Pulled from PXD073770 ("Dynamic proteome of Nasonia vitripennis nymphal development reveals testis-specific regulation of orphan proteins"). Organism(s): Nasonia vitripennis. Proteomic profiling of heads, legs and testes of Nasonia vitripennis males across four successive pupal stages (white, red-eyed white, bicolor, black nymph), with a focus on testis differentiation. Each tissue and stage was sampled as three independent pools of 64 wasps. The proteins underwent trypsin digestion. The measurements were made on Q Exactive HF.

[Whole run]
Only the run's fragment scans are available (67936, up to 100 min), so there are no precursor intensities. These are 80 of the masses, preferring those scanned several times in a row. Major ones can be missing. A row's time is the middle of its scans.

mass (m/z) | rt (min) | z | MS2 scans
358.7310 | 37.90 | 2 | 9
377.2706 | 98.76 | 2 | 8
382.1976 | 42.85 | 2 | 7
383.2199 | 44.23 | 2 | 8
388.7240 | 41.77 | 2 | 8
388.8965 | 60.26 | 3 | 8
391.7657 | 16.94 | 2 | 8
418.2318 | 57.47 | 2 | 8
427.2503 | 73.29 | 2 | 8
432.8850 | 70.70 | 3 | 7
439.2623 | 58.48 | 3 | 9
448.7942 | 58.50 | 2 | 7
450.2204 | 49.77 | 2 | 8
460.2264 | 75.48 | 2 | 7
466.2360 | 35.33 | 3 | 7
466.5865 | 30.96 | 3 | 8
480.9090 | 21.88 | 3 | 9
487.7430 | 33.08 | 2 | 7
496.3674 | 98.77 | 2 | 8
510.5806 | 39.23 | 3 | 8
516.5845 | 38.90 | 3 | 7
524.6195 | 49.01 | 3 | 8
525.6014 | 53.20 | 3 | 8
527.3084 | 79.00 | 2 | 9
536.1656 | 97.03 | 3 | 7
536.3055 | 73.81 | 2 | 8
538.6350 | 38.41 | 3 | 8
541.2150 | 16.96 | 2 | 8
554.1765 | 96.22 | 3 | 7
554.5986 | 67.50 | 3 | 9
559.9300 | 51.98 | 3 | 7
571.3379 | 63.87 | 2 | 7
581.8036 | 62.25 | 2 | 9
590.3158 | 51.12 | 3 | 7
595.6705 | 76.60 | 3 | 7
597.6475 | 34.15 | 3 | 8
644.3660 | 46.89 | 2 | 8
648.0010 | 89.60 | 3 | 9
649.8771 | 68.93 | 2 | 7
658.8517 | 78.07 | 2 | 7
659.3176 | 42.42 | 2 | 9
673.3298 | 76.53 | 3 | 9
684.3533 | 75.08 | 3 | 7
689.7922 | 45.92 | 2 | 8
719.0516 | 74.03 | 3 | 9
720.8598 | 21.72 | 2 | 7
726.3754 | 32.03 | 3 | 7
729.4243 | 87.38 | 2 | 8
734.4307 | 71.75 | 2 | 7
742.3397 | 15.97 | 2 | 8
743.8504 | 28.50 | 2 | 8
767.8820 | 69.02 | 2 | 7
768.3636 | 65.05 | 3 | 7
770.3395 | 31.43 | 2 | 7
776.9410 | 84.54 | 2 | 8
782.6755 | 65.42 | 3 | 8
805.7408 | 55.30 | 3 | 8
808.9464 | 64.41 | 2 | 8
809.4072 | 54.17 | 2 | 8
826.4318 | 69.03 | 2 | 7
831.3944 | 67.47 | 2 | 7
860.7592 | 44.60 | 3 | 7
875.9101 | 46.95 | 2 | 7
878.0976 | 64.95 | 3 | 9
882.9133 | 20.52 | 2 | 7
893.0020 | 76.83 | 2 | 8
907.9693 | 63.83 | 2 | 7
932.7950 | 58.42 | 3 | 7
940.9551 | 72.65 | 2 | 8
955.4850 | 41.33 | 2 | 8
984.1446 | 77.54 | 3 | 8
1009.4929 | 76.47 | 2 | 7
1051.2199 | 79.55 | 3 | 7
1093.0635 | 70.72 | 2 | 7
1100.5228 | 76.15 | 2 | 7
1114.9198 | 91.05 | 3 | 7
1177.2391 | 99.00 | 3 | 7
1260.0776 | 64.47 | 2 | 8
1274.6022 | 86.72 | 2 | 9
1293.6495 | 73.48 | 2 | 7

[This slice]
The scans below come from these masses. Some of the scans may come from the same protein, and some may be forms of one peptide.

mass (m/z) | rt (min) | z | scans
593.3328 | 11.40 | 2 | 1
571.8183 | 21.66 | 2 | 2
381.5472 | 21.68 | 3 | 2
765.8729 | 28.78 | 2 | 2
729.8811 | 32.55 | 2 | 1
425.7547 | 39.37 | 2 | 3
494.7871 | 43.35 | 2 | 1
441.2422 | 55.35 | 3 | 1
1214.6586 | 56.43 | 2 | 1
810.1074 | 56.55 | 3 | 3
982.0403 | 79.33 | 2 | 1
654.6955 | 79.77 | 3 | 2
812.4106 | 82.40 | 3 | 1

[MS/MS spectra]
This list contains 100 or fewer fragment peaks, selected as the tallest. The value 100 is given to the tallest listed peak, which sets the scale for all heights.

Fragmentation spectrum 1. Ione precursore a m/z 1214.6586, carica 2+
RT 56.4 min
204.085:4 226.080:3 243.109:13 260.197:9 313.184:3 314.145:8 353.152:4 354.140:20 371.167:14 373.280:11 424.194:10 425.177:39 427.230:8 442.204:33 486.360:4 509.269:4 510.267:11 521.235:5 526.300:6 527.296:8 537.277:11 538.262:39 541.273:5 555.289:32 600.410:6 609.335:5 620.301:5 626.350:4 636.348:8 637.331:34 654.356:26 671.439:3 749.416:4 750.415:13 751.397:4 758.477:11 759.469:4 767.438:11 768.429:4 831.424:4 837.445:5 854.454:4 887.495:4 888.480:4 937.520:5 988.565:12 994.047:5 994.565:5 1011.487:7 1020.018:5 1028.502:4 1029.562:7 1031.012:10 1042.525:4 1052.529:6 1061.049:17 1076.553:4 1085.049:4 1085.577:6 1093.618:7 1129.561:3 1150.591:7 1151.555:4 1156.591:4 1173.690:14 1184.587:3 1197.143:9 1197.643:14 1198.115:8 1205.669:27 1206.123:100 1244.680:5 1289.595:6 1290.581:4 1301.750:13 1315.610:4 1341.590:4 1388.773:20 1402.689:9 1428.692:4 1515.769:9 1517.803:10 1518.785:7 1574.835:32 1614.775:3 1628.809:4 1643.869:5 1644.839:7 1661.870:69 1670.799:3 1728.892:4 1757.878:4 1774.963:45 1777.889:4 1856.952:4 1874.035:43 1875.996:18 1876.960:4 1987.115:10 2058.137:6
Explained peaks:
mz,ion
260.197,y2
373.280,y3
486.360,y4
600.410,y5
671.439,y6
758.477,y7
988.565,y9
1173.690,y11
1301.750,y13
1388.773,y14
1517.803,y15
1574.835,y16
1661.870,y17
831.424,y17++
1774.963,y18
1874.035,y19
937.520,y19++
1987.115,y20
994.047,y20++
2058.137,y21
1029.562,y21++
1093.618,y22++
243.109,b2
371.167,b3
442.204,b4
555.289,b5
654.356,b6
767.438,b7
1184.587,b12
1757.878,b18
1028.502,b21++
1085.049,b22++
1643.869,y17-H2O
1644.839,y17-NH3
226.080,b2-NH3
353.152,b3-H2O
354.140,b3-NH3
424.194,b4-H2O
425.177,b4-NH3
537.277,b5-H2O
538.262,b5-NH3
636.348,b6-H2O
637.331,b6-NH3
749.416,b7-H2O
750.415,b7-NH3
837.445,b8-NH3
1020.018,b21-NH3++
1076.553,b22-NH3++
527.296,a5
1156.591,a12
1205.669,prec-H2O++
1206.123,prec-NH3++
314.145,int(NQA)
427.230,int(NQAI)
Putative peptide: QNQAIVISGESGAGKTESANLLLK 99%
From: non-specific serine/threonine protein kinase (A0A7M7QMB5)

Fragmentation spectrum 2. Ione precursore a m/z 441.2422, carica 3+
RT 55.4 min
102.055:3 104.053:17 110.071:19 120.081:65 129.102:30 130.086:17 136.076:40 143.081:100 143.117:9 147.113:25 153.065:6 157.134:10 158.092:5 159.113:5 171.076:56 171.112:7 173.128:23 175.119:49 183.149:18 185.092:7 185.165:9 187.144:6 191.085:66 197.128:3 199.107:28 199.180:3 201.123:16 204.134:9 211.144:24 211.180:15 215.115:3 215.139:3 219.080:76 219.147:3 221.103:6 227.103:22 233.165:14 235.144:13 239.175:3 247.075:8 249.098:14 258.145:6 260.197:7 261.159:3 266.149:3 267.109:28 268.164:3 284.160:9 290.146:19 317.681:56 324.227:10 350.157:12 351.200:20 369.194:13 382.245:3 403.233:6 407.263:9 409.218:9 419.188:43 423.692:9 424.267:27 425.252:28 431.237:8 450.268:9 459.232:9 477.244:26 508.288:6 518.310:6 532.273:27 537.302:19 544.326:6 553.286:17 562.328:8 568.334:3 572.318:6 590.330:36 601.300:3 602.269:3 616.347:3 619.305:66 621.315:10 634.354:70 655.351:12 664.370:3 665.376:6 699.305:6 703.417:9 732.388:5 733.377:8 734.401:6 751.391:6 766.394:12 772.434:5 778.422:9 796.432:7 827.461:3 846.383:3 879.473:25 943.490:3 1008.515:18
Explained peaks:
mz,ion
175.119,y1
290.146,y2
419.188,y3
532.273,y4
619.305,y5
732.388,y6
267.109,b2
477.244,b4
590.330,b5
703.417,b6
158.092,y1-NH3
601.300,y5-H2O
827.461,y7-H2O
249.098,b2-H2O
459.232,b4-H2O
572.318,b5-H2O
772.434,b7-H2O
102.055,a1
324.227,int(PLL)
110.071,imm(H)
Putative peptide: EHPLLLSIEDR 99%
From: non-specific serine/threonine protein kinase (A0A7M7QMB5)
Likely co-fragmented peptide: SMPETSFHFLK, charge 3, m/z 441.88; its peaks: y1 147.113, b2 219.080, y2 260.197, y3 407.263, y4 544.326, y6 778.422, y7 879.473, y8 1008.515

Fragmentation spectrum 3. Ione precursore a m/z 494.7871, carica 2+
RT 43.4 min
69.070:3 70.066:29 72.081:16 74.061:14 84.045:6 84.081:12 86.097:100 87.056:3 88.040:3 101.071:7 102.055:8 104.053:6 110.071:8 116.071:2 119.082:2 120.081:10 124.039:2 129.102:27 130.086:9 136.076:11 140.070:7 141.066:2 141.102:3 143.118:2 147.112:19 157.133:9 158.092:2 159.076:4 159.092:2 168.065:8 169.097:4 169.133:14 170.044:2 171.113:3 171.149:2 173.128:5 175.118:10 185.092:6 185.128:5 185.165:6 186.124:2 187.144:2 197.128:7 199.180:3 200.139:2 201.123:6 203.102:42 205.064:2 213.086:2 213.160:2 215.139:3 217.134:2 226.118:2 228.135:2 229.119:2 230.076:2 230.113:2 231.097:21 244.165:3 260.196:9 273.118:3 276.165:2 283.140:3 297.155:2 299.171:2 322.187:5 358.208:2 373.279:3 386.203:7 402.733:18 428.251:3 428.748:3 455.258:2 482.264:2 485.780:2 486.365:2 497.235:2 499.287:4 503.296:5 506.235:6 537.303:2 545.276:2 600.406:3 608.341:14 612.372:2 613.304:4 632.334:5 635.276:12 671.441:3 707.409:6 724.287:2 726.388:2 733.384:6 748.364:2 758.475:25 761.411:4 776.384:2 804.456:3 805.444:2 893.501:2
Relative to scan 1, this peptide measures about 1439.74 Da lighter. Shared peaks include that scan's y2, y3, y4, y5, y6 and y7.
Explained peaks:
mz,ion
147.112,y1
260.196,y2
373.279,y3
486.365,y4
600.406,y5
671.441,y6
758.475,y7
231.097,b2
129.102,y1-H2O
130.086,y1-NH3
213.086,b2-H2O
74.061,a1
203.102,a2
485.780,prec-H2O++
273.118,int(SAN)
299.171,int(ANL)
386.203,int(SANL)
84.045,imm(E-H2O)
84.081,imm(K-NH3)
86.097,imm(L/I)
87.056,imm(N)
102.055,imm(E)
Putative peptide: TESANLLLK 99%
From: non-specific serine/threonine protein kinase (A0A7M7QMB5)
Likely co-fragmented peptide: LAPVAYNIK, charge 2, m/z 494.79; its peaks: b2 185.128, y4 537.303, y5 608.341, y6 707.409, y7 804.456

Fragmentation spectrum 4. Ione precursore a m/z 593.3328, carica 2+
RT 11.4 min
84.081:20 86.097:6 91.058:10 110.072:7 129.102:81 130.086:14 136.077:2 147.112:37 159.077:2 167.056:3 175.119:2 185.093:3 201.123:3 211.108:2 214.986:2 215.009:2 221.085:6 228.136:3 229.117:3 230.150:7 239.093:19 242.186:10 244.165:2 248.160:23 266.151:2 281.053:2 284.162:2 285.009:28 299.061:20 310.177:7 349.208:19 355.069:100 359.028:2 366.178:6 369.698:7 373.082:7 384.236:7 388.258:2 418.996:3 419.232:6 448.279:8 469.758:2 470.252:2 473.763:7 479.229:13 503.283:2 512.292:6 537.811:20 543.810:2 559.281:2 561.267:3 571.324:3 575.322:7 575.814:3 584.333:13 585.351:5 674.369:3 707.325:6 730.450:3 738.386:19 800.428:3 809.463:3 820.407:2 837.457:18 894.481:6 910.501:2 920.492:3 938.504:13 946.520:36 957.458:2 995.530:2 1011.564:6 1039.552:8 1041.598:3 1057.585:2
Explained peaks:
mz,ion
147.112,y1
248.160,y2
349.208,y3
448.279,y4
674.369,y6
228.136,b2
384.236,b3
512.292,b4
738.386,b6
369.698,b6++
837.457,b7
419.232,b7++
938.504,b8
469.758,b8++
1039.552,b9
129.102,y1-H2O
130.086,y1-NH3
230.150,y2-H2O
211.108,b2-NH3
920.492,b8-H2O
809.463,a7
1011.564,a9
584.333,prec-H2O++
84.081,imm(K-NH3)
Putative peptide: VQRQPEVTTK 99%
From: non-specific serine/threonine protein kinase (A0A7M7QMB5)

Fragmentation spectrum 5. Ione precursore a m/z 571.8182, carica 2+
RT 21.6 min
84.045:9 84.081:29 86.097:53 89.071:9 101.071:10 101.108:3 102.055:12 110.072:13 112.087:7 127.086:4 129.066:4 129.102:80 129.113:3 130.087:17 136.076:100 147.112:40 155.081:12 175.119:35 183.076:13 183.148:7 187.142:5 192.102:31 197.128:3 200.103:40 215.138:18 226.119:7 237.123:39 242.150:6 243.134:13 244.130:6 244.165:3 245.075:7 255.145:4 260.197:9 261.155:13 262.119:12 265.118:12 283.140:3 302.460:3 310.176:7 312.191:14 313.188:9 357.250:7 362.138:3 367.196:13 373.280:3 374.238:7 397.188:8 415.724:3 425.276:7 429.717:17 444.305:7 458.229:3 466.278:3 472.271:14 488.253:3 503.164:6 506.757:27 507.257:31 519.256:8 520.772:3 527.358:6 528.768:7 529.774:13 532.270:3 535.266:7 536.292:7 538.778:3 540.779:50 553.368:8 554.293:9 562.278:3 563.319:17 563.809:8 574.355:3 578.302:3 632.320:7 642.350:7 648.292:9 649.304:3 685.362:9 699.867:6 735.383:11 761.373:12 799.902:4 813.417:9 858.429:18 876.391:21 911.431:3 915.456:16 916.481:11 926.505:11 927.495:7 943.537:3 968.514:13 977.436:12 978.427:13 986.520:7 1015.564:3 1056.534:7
Explained peaks:
mz,ion
175.119,y1
444.305,y3
415.724,y6++
943.537,y7
472.271,y7++
536.292,y8++
200.103,b2
313.188,b3
968.514,b8
685.362,y5-NH3
813.417,y6-NH3
926.505,y7-NH3
183.076,b2-NH3
84.045,imm(E-H2O)
86.097,imm(L/I)
101.071,imm(Q)
102.055,imm(E)
112.087,imm(R-NH3)
129.113,imm(R)
Putative peptide: AQLQEEIRR 95%
From: non-specific serine/threonine protein kinase (A0A7M7QMB5)
Likely co-fragmented peptide: YTDEEELNK, charge 2, m/z 570.76; its peaks: y1 147.112, y2 261.155, b2 265.118, y3 374.238, y5 632.320, y7 876.391, y8 977.436

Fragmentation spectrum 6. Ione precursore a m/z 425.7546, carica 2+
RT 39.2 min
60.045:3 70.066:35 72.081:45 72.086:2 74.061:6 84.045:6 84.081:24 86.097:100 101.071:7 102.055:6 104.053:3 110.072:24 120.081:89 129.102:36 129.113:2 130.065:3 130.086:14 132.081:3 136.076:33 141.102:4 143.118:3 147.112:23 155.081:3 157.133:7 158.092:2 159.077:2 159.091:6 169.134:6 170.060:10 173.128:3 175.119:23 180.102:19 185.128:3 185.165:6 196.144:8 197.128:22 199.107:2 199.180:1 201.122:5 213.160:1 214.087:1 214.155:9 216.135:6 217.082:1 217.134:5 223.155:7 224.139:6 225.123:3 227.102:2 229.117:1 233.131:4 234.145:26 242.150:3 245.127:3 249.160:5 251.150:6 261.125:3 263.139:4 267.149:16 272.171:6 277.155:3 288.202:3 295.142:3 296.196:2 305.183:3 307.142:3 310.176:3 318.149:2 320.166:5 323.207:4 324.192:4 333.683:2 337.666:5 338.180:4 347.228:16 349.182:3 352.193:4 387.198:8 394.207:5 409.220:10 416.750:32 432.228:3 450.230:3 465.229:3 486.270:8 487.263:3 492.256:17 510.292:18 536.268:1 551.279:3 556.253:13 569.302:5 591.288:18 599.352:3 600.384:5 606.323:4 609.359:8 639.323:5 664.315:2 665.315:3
Explained peaks:
mz,ion
147.112,y1
234.145,y2
347.228,y3
510.292,y4
609.359,y5
305.183,y5++
242.150,b2
129.102,y1-H2O
130.086,y1-NH3
216.135,y2-H2O
224.139,b2-H2O
225.123,b2-NH3
323.207,b3-H2O
324.192,b3-NH3
486.270,b4-H2O
599.352,b5-H2O
101.071,a1
214.155,a2
416.750,prec-H2O++
60.045,imm(S)
72.081,imm(V)
84.045,imm(Q-NH3)
84.081,imm(K-NH3)
86.097,imm(L/I)
136.076,imm(Y)
Putative peptide: QLVYLSK 99%
From: non-specific serine/threonine protein kinase (A0A7M7QMB5)

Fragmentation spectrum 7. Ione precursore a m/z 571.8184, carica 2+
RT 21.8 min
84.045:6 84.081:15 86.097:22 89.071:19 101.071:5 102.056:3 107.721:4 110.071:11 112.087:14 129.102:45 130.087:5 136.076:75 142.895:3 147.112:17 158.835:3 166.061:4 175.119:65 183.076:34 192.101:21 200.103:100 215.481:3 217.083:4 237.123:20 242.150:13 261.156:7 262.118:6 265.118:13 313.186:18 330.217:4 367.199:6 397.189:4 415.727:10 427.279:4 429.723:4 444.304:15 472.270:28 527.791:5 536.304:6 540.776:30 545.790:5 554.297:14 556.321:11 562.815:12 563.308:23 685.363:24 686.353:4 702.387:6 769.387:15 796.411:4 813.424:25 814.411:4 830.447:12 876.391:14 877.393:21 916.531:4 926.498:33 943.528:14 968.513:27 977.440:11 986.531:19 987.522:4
Same precursor as scan 5 and at about the same time. Shared peaks include scan 5's b3, b8, y1, y3, y6++, y7, y7++ and y8++.
Explained peaks:
mz,ion
175.119,y1
444.304,y3
702.387,y5
830.447,y6
415.727,y6++
943.528,y7
472.270,y7++
536.304,y8++
200.103,b2
313.186,b3
968.513,b8
427.279,y3-NH3
556.321,y4-NH3
685.363,y5-NH3
813.424,y6-NH3
926.498,y7-NH3
527.791,y8-NH3++
183.076,b2-NH3
562.815,prec-H2O++
563.308,prec-NH3++
242.150,int(QL)
84.045,imm(E-H2O)
86.097,imm(L/I)
101.071,imm(Q)
102.056,imm(E)
112.087,imm(R-NH3)
Putative peptide: AQLQEEIRR 99%
From: non-specific serine/threonine protein kinase (A0A7M7QMB5)

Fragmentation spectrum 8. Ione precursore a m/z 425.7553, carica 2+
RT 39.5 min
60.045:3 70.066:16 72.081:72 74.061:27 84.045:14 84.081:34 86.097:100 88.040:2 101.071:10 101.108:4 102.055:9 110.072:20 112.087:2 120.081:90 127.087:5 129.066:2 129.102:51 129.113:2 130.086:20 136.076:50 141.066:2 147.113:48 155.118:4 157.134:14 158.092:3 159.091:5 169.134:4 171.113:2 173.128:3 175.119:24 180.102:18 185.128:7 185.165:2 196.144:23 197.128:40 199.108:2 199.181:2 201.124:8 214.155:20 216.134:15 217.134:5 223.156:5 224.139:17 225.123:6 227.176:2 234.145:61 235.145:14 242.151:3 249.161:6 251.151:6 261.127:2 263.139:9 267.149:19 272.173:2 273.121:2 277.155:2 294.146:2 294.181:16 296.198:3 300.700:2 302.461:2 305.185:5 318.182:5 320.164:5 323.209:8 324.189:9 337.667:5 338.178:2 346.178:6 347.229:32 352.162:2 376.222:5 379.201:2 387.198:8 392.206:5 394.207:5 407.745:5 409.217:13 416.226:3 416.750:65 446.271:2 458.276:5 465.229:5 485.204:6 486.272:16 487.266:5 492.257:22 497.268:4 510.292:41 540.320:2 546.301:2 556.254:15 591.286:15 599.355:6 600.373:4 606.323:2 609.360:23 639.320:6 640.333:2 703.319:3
Same precursor as scan 6 and at about the same time. Shared peaks include that scan's b2, y1, y2, y3, y4, y5 and y5++.
Explained peaks:
mz,ion
147.113,y1
234.145,y2
347.229,y3
510.292,y4
609.360,y5
305.185,y5++
242.151,b2
129.102,y1-H2O
130.086,y1-NH3
216.134,y2-H2O
224.139,b2-H2O
225.123,b2-NH3
323.209,b3-H2O
324.189,b3-NH3
486.272,b4-H2O
599.355,b5-H2O
101.071,a1
214.155,a2
416.750,prec-H2O++
173.128,int(LS-CO)
201.124,int(LS)
235.145,int(VY-CO)
249.161,int(YL-CO)
263.139,int(VY)
277.155,int(YL)
376.222,int(LVY)
60.045,imm(S)
72.081,imm(V)
84.045,imm(Q-NH3)
84.081,imm(K-NH3)
86.097,imm(L/I)
101.108,imm(K)
136.076,imm(Y)
Putative peptide: QLVYLSK 99%
From: non-specific serine/threonine protein kinase (A0A7M7QMB5)

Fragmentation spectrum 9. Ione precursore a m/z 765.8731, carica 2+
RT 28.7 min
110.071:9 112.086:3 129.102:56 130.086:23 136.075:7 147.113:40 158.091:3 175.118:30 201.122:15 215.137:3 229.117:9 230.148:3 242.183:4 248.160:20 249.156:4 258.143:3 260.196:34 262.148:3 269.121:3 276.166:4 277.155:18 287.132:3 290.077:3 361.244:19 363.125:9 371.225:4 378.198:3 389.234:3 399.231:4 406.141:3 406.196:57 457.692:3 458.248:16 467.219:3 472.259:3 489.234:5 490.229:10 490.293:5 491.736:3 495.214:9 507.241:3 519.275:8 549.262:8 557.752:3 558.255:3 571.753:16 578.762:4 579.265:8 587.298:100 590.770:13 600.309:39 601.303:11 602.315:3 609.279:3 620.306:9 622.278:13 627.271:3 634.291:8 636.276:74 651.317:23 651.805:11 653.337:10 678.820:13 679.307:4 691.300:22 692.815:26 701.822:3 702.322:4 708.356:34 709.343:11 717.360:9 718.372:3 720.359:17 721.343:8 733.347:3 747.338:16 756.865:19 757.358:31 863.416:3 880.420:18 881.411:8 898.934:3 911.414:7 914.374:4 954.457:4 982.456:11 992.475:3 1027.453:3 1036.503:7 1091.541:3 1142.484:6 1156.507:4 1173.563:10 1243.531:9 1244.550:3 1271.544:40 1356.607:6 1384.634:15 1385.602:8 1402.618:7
Explained peaks:
mz,ion
147.113,y1
260.196,y2
389.234,y3
549.262,y4
620.306,y5
880.420,y7
1036.503,y8
1173.563,y9
587.298,y9++
651.805,y10++
708.356,y11++
229.117,b2
495.214,b4
651.317,b5
911.414,b7
982.456,b8
491.736,b8++
1142.484,b9
571.753,b9++
1271.544,b10
636.276,b10++
1384.634,b11
692.815,b11++
129.102,y1-H2O
130.086,y1-NH3
242.183,y2-H2O
371.225,y3-H2O
634.291,b5-NH3
627.271,b10-H2O++
201.122,a2
467.219,a4
756.865,prec-H2O++
757.358,prec-NH3++
290.077,int(C(cam)E)
110.071,imm(H)
112.086,imm(R-NH3)
136.075,imm(Y)
Putative peptide: DLEHRPYAC(cam)ELK 99%
From: non-specific serine/threonine protein kinase (A0A7M7QMB5)

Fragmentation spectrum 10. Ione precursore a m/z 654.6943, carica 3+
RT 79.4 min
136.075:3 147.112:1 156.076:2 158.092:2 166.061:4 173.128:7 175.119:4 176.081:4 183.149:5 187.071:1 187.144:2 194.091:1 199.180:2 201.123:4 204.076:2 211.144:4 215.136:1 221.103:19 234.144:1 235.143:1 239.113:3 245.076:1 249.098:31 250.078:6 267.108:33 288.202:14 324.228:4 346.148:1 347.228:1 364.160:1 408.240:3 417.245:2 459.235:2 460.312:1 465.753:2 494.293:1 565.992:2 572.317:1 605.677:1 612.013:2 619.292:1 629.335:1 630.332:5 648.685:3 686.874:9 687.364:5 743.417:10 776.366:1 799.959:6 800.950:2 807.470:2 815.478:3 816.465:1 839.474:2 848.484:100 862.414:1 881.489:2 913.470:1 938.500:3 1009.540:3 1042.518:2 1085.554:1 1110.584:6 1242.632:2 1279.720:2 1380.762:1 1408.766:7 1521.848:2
Explained peaks:
mz,ion
175.119,y1
288.202,y2
417.245,y3
815.478,y6
408.240,y6++
465.753,y7++
630.332,y10++
686.874,y11++
743.417,y12++
799.959,y13++
848.484,y14++
565.992,y14+++
267.108,b2
364.160,b3
158.092,y1-NH3
913.470,y7-NH3
1042.518,y8-NH3
1242.632,y10-NH3
839.474,y14-H2O++
249.098,b2-H2O
346.148,b3-H2O
459.235,b4-H2O
572.317,b5-H2O
239.113,a2
648.685,prec-H2O+++
173.128,int(LS-CO)
183.149,int(PL-CO)
201.123,int(LS)
211.144,int(PL)
245.076,int(ED)
324.228,int(PLL)
Putative peptide: EHPLLLSIEDRLEEIR 99%
From: non-specific serine/threonine protein kinase (A0A7M7QMB5)

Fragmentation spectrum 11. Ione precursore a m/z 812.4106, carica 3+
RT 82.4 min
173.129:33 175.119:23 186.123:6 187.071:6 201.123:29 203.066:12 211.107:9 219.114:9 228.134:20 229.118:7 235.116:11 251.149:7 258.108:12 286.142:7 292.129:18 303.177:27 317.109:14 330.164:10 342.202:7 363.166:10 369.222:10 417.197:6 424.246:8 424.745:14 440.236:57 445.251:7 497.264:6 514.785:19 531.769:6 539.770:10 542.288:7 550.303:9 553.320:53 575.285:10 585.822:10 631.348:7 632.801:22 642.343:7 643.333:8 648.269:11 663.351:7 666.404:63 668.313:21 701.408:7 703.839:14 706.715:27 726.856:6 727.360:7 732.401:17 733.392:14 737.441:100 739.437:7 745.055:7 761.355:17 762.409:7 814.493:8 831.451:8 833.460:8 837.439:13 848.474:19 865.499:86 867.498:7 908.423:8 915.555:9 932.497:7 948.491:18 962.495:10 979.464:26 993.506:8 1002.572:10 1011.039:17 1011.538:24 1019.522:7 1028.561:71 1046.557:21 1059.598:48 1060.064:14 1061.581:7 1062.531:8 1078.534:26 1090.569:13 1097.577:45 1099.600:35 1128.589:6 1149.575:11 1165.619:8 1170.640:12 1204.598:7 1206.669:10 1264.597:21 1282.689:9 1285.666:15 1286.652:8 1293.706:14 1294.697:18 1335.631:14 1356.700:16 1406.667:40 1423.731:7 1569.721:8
Explained peaks:
mz,ion
175.119,y1
303.177,y2
440.236,y3
553.320,y4
666.404,y5
737.441,y6
369.222,y6++
865.499,y7
1028.561,y8
514.785,y8++
1099.600,y9
550.303,y9++
1170.640,y10
585.822,y10++
1285.666,y11
643.333,y11++
1356.700,y12
837.439,y15++
1011.039,y18++
706.715,y19+++
203.066,b2
317.109,b3
648.269,b6
761.355,b7
908.423,b8
979.464,b9
1078.534,b10
539.770,b10++
1149.575,b11
575.285,b11++
1264.597,b12
632.801,b12++
1335.631,b13
668.313,b13++
1406.667,b14
703.839,b14++
1569.721,b15
848.474,y7-NH3
424.745,y7-NH3++
1011.538,y8-NH3
187.071,int(AD)
219.114,int(FA)
251.149,int(HI)
258.108,int(ADA)
286.142,int(VAD)
292.129,int(YQ)
363.166,int(AYQ)
Putative peptide: SDNPPHIFAVADAAYQALLHQR via the M+1 peak 99%
From: non-specific serine/threonine protein kinase (A0A7M7QMB5)

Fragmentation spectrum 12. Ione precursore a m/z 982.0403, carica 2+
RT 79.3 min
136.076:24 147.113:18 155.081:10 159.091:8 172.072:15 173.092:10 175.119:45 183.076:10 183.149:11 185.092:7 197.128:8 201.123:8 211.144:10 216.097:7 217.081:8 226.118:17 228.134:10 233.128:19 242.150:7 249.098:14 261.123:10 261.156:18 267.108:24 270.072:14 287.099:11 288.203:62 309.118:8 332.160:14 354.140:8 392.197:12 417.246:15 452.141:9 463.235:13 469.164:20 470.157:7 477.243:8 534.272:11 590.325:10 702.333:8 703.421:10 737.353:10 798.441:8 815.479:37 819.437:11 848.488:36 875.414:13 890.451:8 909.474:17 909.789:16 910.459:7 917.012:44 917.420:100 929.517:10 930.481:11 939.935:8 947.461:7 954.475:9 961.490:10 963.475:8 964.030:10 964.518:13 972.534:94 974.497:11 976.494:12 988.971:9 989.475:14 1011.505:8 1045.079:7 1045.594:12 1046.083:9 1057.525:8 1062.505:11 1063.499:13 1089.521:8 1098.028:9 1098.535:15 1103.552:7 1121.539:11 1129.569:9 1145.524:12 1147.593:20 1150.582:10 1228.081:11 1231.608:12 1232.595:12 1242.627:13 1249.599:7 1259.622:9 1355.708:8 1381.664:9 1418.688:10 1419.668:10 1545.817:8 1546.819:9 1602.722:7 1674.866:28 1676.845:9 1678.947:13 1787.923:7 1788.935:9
Explained peaks:
mz,ion
175.119,y1
288.203,y2
417.246,y3
815.479,y6
848.488,y14++
917.012,y15++
267.108,b2
477.243,b4
590.325,b5
703.421,b6
1147.593,b10
1545.817,b13
1674.866,b14
1787.923,b15
798.441,y6-NH3
1242.627,y10-NH3
1355.708,y11-NH3
1678.947,y14-NH3
249.098,b2-H2O
1129.569,b10-H2O
972.534,prec-H2O++
1546.819,b13 isotope
1788.935,b15 isotope
Putative peptide: EHPLLLSIEDRLEEIR via the M+1 peak 99%
From: non-specific serine/threonine protein kinase (A0A7M7QMB5)

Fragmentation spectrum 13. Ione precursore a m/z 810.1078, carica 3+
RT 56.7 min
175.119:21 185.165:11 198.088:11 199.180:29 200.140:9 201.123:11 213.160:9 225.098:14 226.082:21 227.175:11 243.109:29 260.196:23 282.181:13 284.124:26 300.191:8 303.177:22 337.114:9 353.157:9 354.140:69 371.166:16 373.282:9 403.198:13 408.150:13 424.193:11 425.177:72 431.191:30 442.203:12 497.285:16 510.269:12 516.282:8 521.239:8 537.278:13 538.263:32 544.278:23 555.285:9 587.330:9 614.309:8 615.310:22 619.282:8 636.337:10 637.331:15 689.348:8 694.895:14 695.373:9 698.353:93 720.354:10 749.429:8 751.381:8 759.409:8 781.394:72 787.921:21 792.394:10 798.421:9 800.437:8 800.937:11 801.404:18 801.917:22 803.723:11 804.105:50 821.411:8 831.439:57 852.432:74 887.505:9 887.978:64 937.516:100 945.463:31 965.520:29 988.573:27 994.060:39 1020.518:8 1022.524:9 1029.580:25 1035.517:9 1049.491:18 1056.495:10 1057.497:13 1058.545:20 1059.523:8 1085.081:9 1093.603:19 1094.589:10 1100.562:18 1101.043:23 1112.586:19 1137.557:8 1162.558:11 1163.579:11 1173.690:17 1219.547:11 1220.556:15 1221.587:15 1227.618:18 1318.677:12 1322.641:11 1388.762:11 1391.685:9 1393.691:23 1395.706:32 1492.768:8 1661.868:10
Same neutral mass as scan 1, in a different charge state and at about the same time. Recurring here: scan 1's y11, y14, y17, y17++, y19++, y20++, y21++ and y22++.
Explained peaks:
mz,ion
260.196,y2
373.282,y3
887.505,y8
988.573,y9
1173.690,y11
1388.762,y14
694.895,y14++
759.409,y15++
787.921,y16++
1661.868,y17
831.439,y17++
887.978,y18++
937.516,y19++
994.060,y20++
1029.580,y21++
1093.603,y22++
243.109,b2
371.166,b3
442.203,b4
555.285,b5
1085.081,b22++
225.098,b2-H2O
226.082,b2-NH3
353.157,b3-H2O
354.140,b3-NH3
424.193,b4-H2O
425.177,b4-NH3
537.278,b5-H2O
538.263,b5-NH3
636.337,b6-H2O
637.331,b6-NH3
749.429,b7-H2O
1022.524,b10-H2O
804.105,prec-H2O+++
185.165,int(IV-CO)
199.180,int(LL-CO)
201.123,int(IS)
213.160,int(IV)
227.175,int(LL)
282.181,int(VIS-H2O)
300.191,int(VIS)
Putative peptide: QNQAIVISGESGAGKTESANLLLK 99%
From: non-specific serine/threonine protein kinase (A0A7M7QMB5)

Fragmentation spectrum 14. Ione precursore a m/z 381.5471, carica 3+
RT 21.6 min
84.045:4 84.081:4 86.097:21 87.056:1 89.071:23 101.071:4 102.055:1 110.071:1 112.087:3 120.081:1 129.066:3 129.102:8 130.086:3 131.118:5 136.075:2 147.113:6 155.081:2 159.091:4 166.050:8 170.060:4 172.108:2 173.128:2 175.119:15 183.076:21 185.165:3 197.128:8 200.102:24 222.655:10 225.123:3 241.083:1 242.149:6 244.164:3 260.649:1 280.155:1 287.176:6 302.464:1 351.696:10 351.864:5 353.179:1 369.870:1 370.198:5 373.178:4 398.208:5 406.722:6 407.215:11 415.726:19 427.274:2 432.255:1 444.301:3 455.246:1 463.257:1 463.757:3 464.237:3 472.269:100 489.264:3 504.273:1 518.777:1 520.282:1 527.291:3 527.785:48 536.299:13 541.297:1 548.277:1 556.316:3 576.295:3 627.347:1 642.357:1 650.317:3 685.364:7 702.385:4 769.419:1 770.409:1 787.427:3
Same neutral mass as scan 5, at another charge and at about the same time. Recurring here: that scan's b2, y1, y3, y6++, y7++ and y8++.
Explained peaks:
mz,ion
175.119,y1
444.301,y3
222.655,y3++
287.176,y4++
702.385,y5
351.696,y5++
415.726,y6++
472.269,y7++
536.299,y8++
200.102,b2
427.274,y3-NH3
556.316,y4-NH3
685.364,y5-NH3
406.722,y6-H2O++
407.215,y6-NH3++
463.757,y7-NH3++
527.291,y8-H2O++
527.785,y8-NH3++
183.076,b2-NH3
172.108,a2
242.149,int(QL)
84.045,imm(E-H2O)
86.097,imm(L/I)
101.071,imm(Q)
102.055,imm(E)
112.087,imm(R-NH3)
Putative peptide: AQLQEEIRR 99%
From: non-specific serine/threonine protein kinase (A0A7M7QMB5)

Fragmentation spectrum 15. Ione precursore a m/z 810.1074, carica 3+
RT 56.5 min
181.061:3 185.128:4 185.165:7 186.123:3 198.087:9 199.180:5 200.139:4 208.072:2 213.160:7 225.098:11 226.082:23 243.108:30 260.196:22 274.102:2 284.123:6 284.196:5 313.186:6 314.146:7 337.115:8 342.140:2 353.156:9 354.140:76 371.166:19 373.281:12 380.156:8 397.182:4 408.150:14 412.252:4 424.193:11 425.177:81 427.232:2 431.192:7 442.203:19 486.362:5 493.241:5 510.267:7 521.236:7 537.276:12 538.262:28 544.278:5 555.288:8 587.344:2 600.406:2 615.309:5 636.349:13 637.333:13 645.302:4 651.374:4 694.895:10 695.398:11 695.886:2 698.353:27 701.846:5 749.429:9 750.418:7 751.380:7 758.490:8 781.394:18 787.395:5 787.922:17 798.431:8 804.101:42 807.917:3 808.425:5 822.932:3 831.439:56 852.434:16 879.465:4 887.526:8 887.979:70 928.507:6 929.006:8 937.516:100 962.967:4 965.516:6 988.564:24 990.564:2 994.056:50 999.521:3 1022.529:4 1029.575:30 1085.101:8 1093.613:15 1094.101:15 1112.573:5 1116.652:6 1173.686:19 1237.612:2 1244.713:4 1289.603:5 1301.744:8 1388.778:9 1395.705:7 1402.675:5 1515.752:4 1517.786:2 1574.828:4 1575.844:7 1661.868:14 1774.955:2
Same precursor as scan 13 and at about the same time. Recurring here: scan 13's y16++, y17, y17++, y18++, y19++, y20++, y21++ and y22++.
Explained peaks:
mz,ion
260.196,y2
373.281,y3
486.362,y4
600.406,y5
887.526,y8
988.564,y9
1116.652,y10
1173.686,y11
587.344,y11++
1244.713,y12
1301.744,y13
651.374,y13++
1388.778,y14
694.895,y14++
1574.828,y16
787.922,y16++
1661.868,y17
831.439,y17++
1774.955,y18
887.979,y18++
937.516,y19++
994.056,y20++
1029.575,y21++
1093.613,y22++
243.108,b2
371.166,b3
442.203,b4
555.288,b5
822.932,y17-NH3++
879.465,y18-NH3++
928.507,y19-H2O++
929.006,y19-NH3++
1085.101,y22-NH3++
225.098,b2-H2O
226.082,b2-NH3
353.156,b3-H2O
354.140,b3-NH3
424.193,b4-H2O
425.177,b4-NH3
537.276,b5-H2O
538.262,b5-NH3
636.349,b6-H2O
637.333,b6-NH3
749.429,b7-H2O
750.418,b7-NH3
1022.529,b10-H2O
1237.612,b13-H2O
962.967,b20-H2O++
804.101,prec-H2O+++
185.128,int(AI)
185.165,int(IV-CO)
186.123,int(GK)
213.160,int(IV)
274.102,int(SGE)
284.196,int(AIV)
313.186,int(QAI)
314.146,int(NQA)
412.252,int(QAIV)
427.232,int(NQAI)
695.398,y14++ isotope
1575.844,y16 isotope
Putative peptide: QNQAIVISGESGAGKTESANLLLK 99%
From: non-specific serine/threonine protein kinase (A0A7M7QMB5)

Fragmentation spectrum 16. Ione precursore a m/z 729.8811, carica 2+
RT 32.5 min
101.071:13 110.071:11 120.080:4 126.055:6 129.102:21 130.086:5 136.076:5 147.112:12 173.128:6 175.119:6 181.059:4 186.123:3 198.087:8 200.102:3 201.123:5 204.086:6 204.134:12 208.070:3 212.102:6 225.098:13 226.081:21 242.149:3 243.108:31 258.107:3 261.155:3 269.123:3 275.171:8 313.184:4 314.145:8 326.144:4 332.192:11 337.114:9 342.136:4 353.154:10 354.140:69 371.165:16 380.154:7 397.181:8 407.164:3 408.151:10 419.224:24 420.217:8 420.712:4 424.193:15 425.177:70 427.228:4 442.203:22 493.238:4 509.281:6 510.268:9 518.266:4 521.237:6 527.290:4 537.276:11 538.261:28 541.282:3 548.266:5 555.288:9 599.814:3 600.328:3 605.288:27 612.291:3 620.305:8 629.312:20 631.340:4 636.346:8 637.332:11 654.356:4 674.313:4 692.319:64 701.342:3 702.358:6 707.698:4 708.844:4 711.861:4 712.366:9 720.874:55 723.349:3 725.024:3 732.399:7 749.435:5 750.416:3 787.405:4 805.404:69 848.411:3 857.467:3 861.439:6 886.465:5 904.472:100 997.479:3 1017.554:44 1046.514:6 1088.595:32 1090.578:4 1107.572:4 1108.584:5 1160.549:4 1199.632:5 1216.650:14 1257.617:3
Relative to scan 15, this peptide measures about 969.55 Da lighter. The peaks in common include that scan's b2, b3, b4 and b5. Shifted by that mass: scan 15's y11 to 204.134 (y2 here), y13 to 332.192 (y4 here), y14 to 419.224 (y5 here), y16 to 605.288 (y7 here), y17 to 692.319 (y8 here).
Explained peaks:
mz,ion
147.112,y1
204.134,y2
275.171,y3
332.192,y4
419.224,y5
548.266,y6
605.288,y7
692.319,y8
805.404,y9
904.472,y10
1017.554,y11
509.281,y11++
1088.595,y12
1216.650,y13
243.108,b2
371.165,b3
442.203,b4
555.288,b5
654.356,b6
129.102,y1-H2O
130.086,y1-NH3
186.123,y2-H2O
674.313,y8-H2O
886.465,y10-H2O
1199.632,y13-NH3
225.098,b2-H2O
226.081,b2-NH3
353.154,b3-H2O
354.140,b3-NH3
424.193,b4-H2O
425.177,b4-NH3
537.276,b5-H2O
538.261,b5-NH3
636.346,b6-H2O
637.332,b6-NH3
749.435,b7-H2O
750.416,b7-NH3
101.071,a1
527.290,a5
720.874,prec-H2O++
173.128,int(IS-CO)
200.102,int(QA)
201.123,int(IS)
313.184,int(QAI)
314.145,int(NQA)
427.228,int(NQAI)
Putative peptide: QNQAIVISGESGAGK 99%
From: non-specific serine/threonine protein kinase (A0A7M7QMB5)

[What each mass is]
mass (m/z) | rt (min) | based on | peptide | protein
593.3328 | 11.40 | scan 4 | VQRQPEVTTK | non-specific serine/threonine protein kinase (A0A7M7QMB5)
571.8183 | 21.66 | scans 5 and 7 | AQLQEEIRR | non-specific serine/threonine protein kinase (A0A7M7QMB5)
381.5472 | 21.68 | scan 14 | AQLQEEIRR | non-specific serine/threonine protein kinase (A0A7M7QMB5)
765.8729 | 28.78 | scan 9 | DLEHRPYAC(cam)ELK | non-specific serine/threonine protein kinase (A0A7M7QMB5)
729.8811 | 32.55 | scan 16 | QNQAIVISGESGAGK | non-specific serine/threonine protein kinase (A0A7M7QMB5)
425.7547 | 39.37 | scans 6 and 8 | QLVYLSK | non-specific serine/threonine protein kinase (A0A7M7QMB5)
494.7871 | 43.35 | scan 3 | TESANLLLK | non-specific serine/threonine protein kinase (A0A7M7QMB5)
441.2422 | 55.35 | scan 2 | EHPLLLSIEDR | non-specific serine/threonine protein kinase (A0A7M7QMB5)
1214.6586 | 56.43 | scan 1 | QNQAIVISGESGAGKTESANLLLK | non-specific serine/threonine protein kinase (A0A7M7QMB5)
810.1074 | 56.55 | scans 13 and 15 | QNQAIVISGESGAGKTESANLLLK | non-specific serine/threonine protein kinase (A0A7M7QMB5)
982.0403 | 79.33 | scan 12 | EHPLLLSIEDRLEEIR via the M+1 peak | non-specific serine/threonine protein kinase (A0A7M7QMB5)
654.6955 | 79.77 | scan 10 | EHPLLLSIEDRLEEIR | non-specific serine/threonine protein kinase (A0A7M7QMB5)
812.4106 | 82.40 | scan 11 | SDNPPHIFAVADAAYQALLHQR via the M+1 peak | non-specific serine/threonine protein kinase (A0A7M7QMB5)

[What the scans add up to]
- Scans 1, 2, 3, 4, 5, 6, 7, 8, 9, 10, 11, 12, 13, 14, 15 and 16: 10 peptides of non-specific serine/threonine protein kinase (A0A7M7QMB5). These scans cover residues 294-330, 337-346 and 424-476 of its 1431 residues.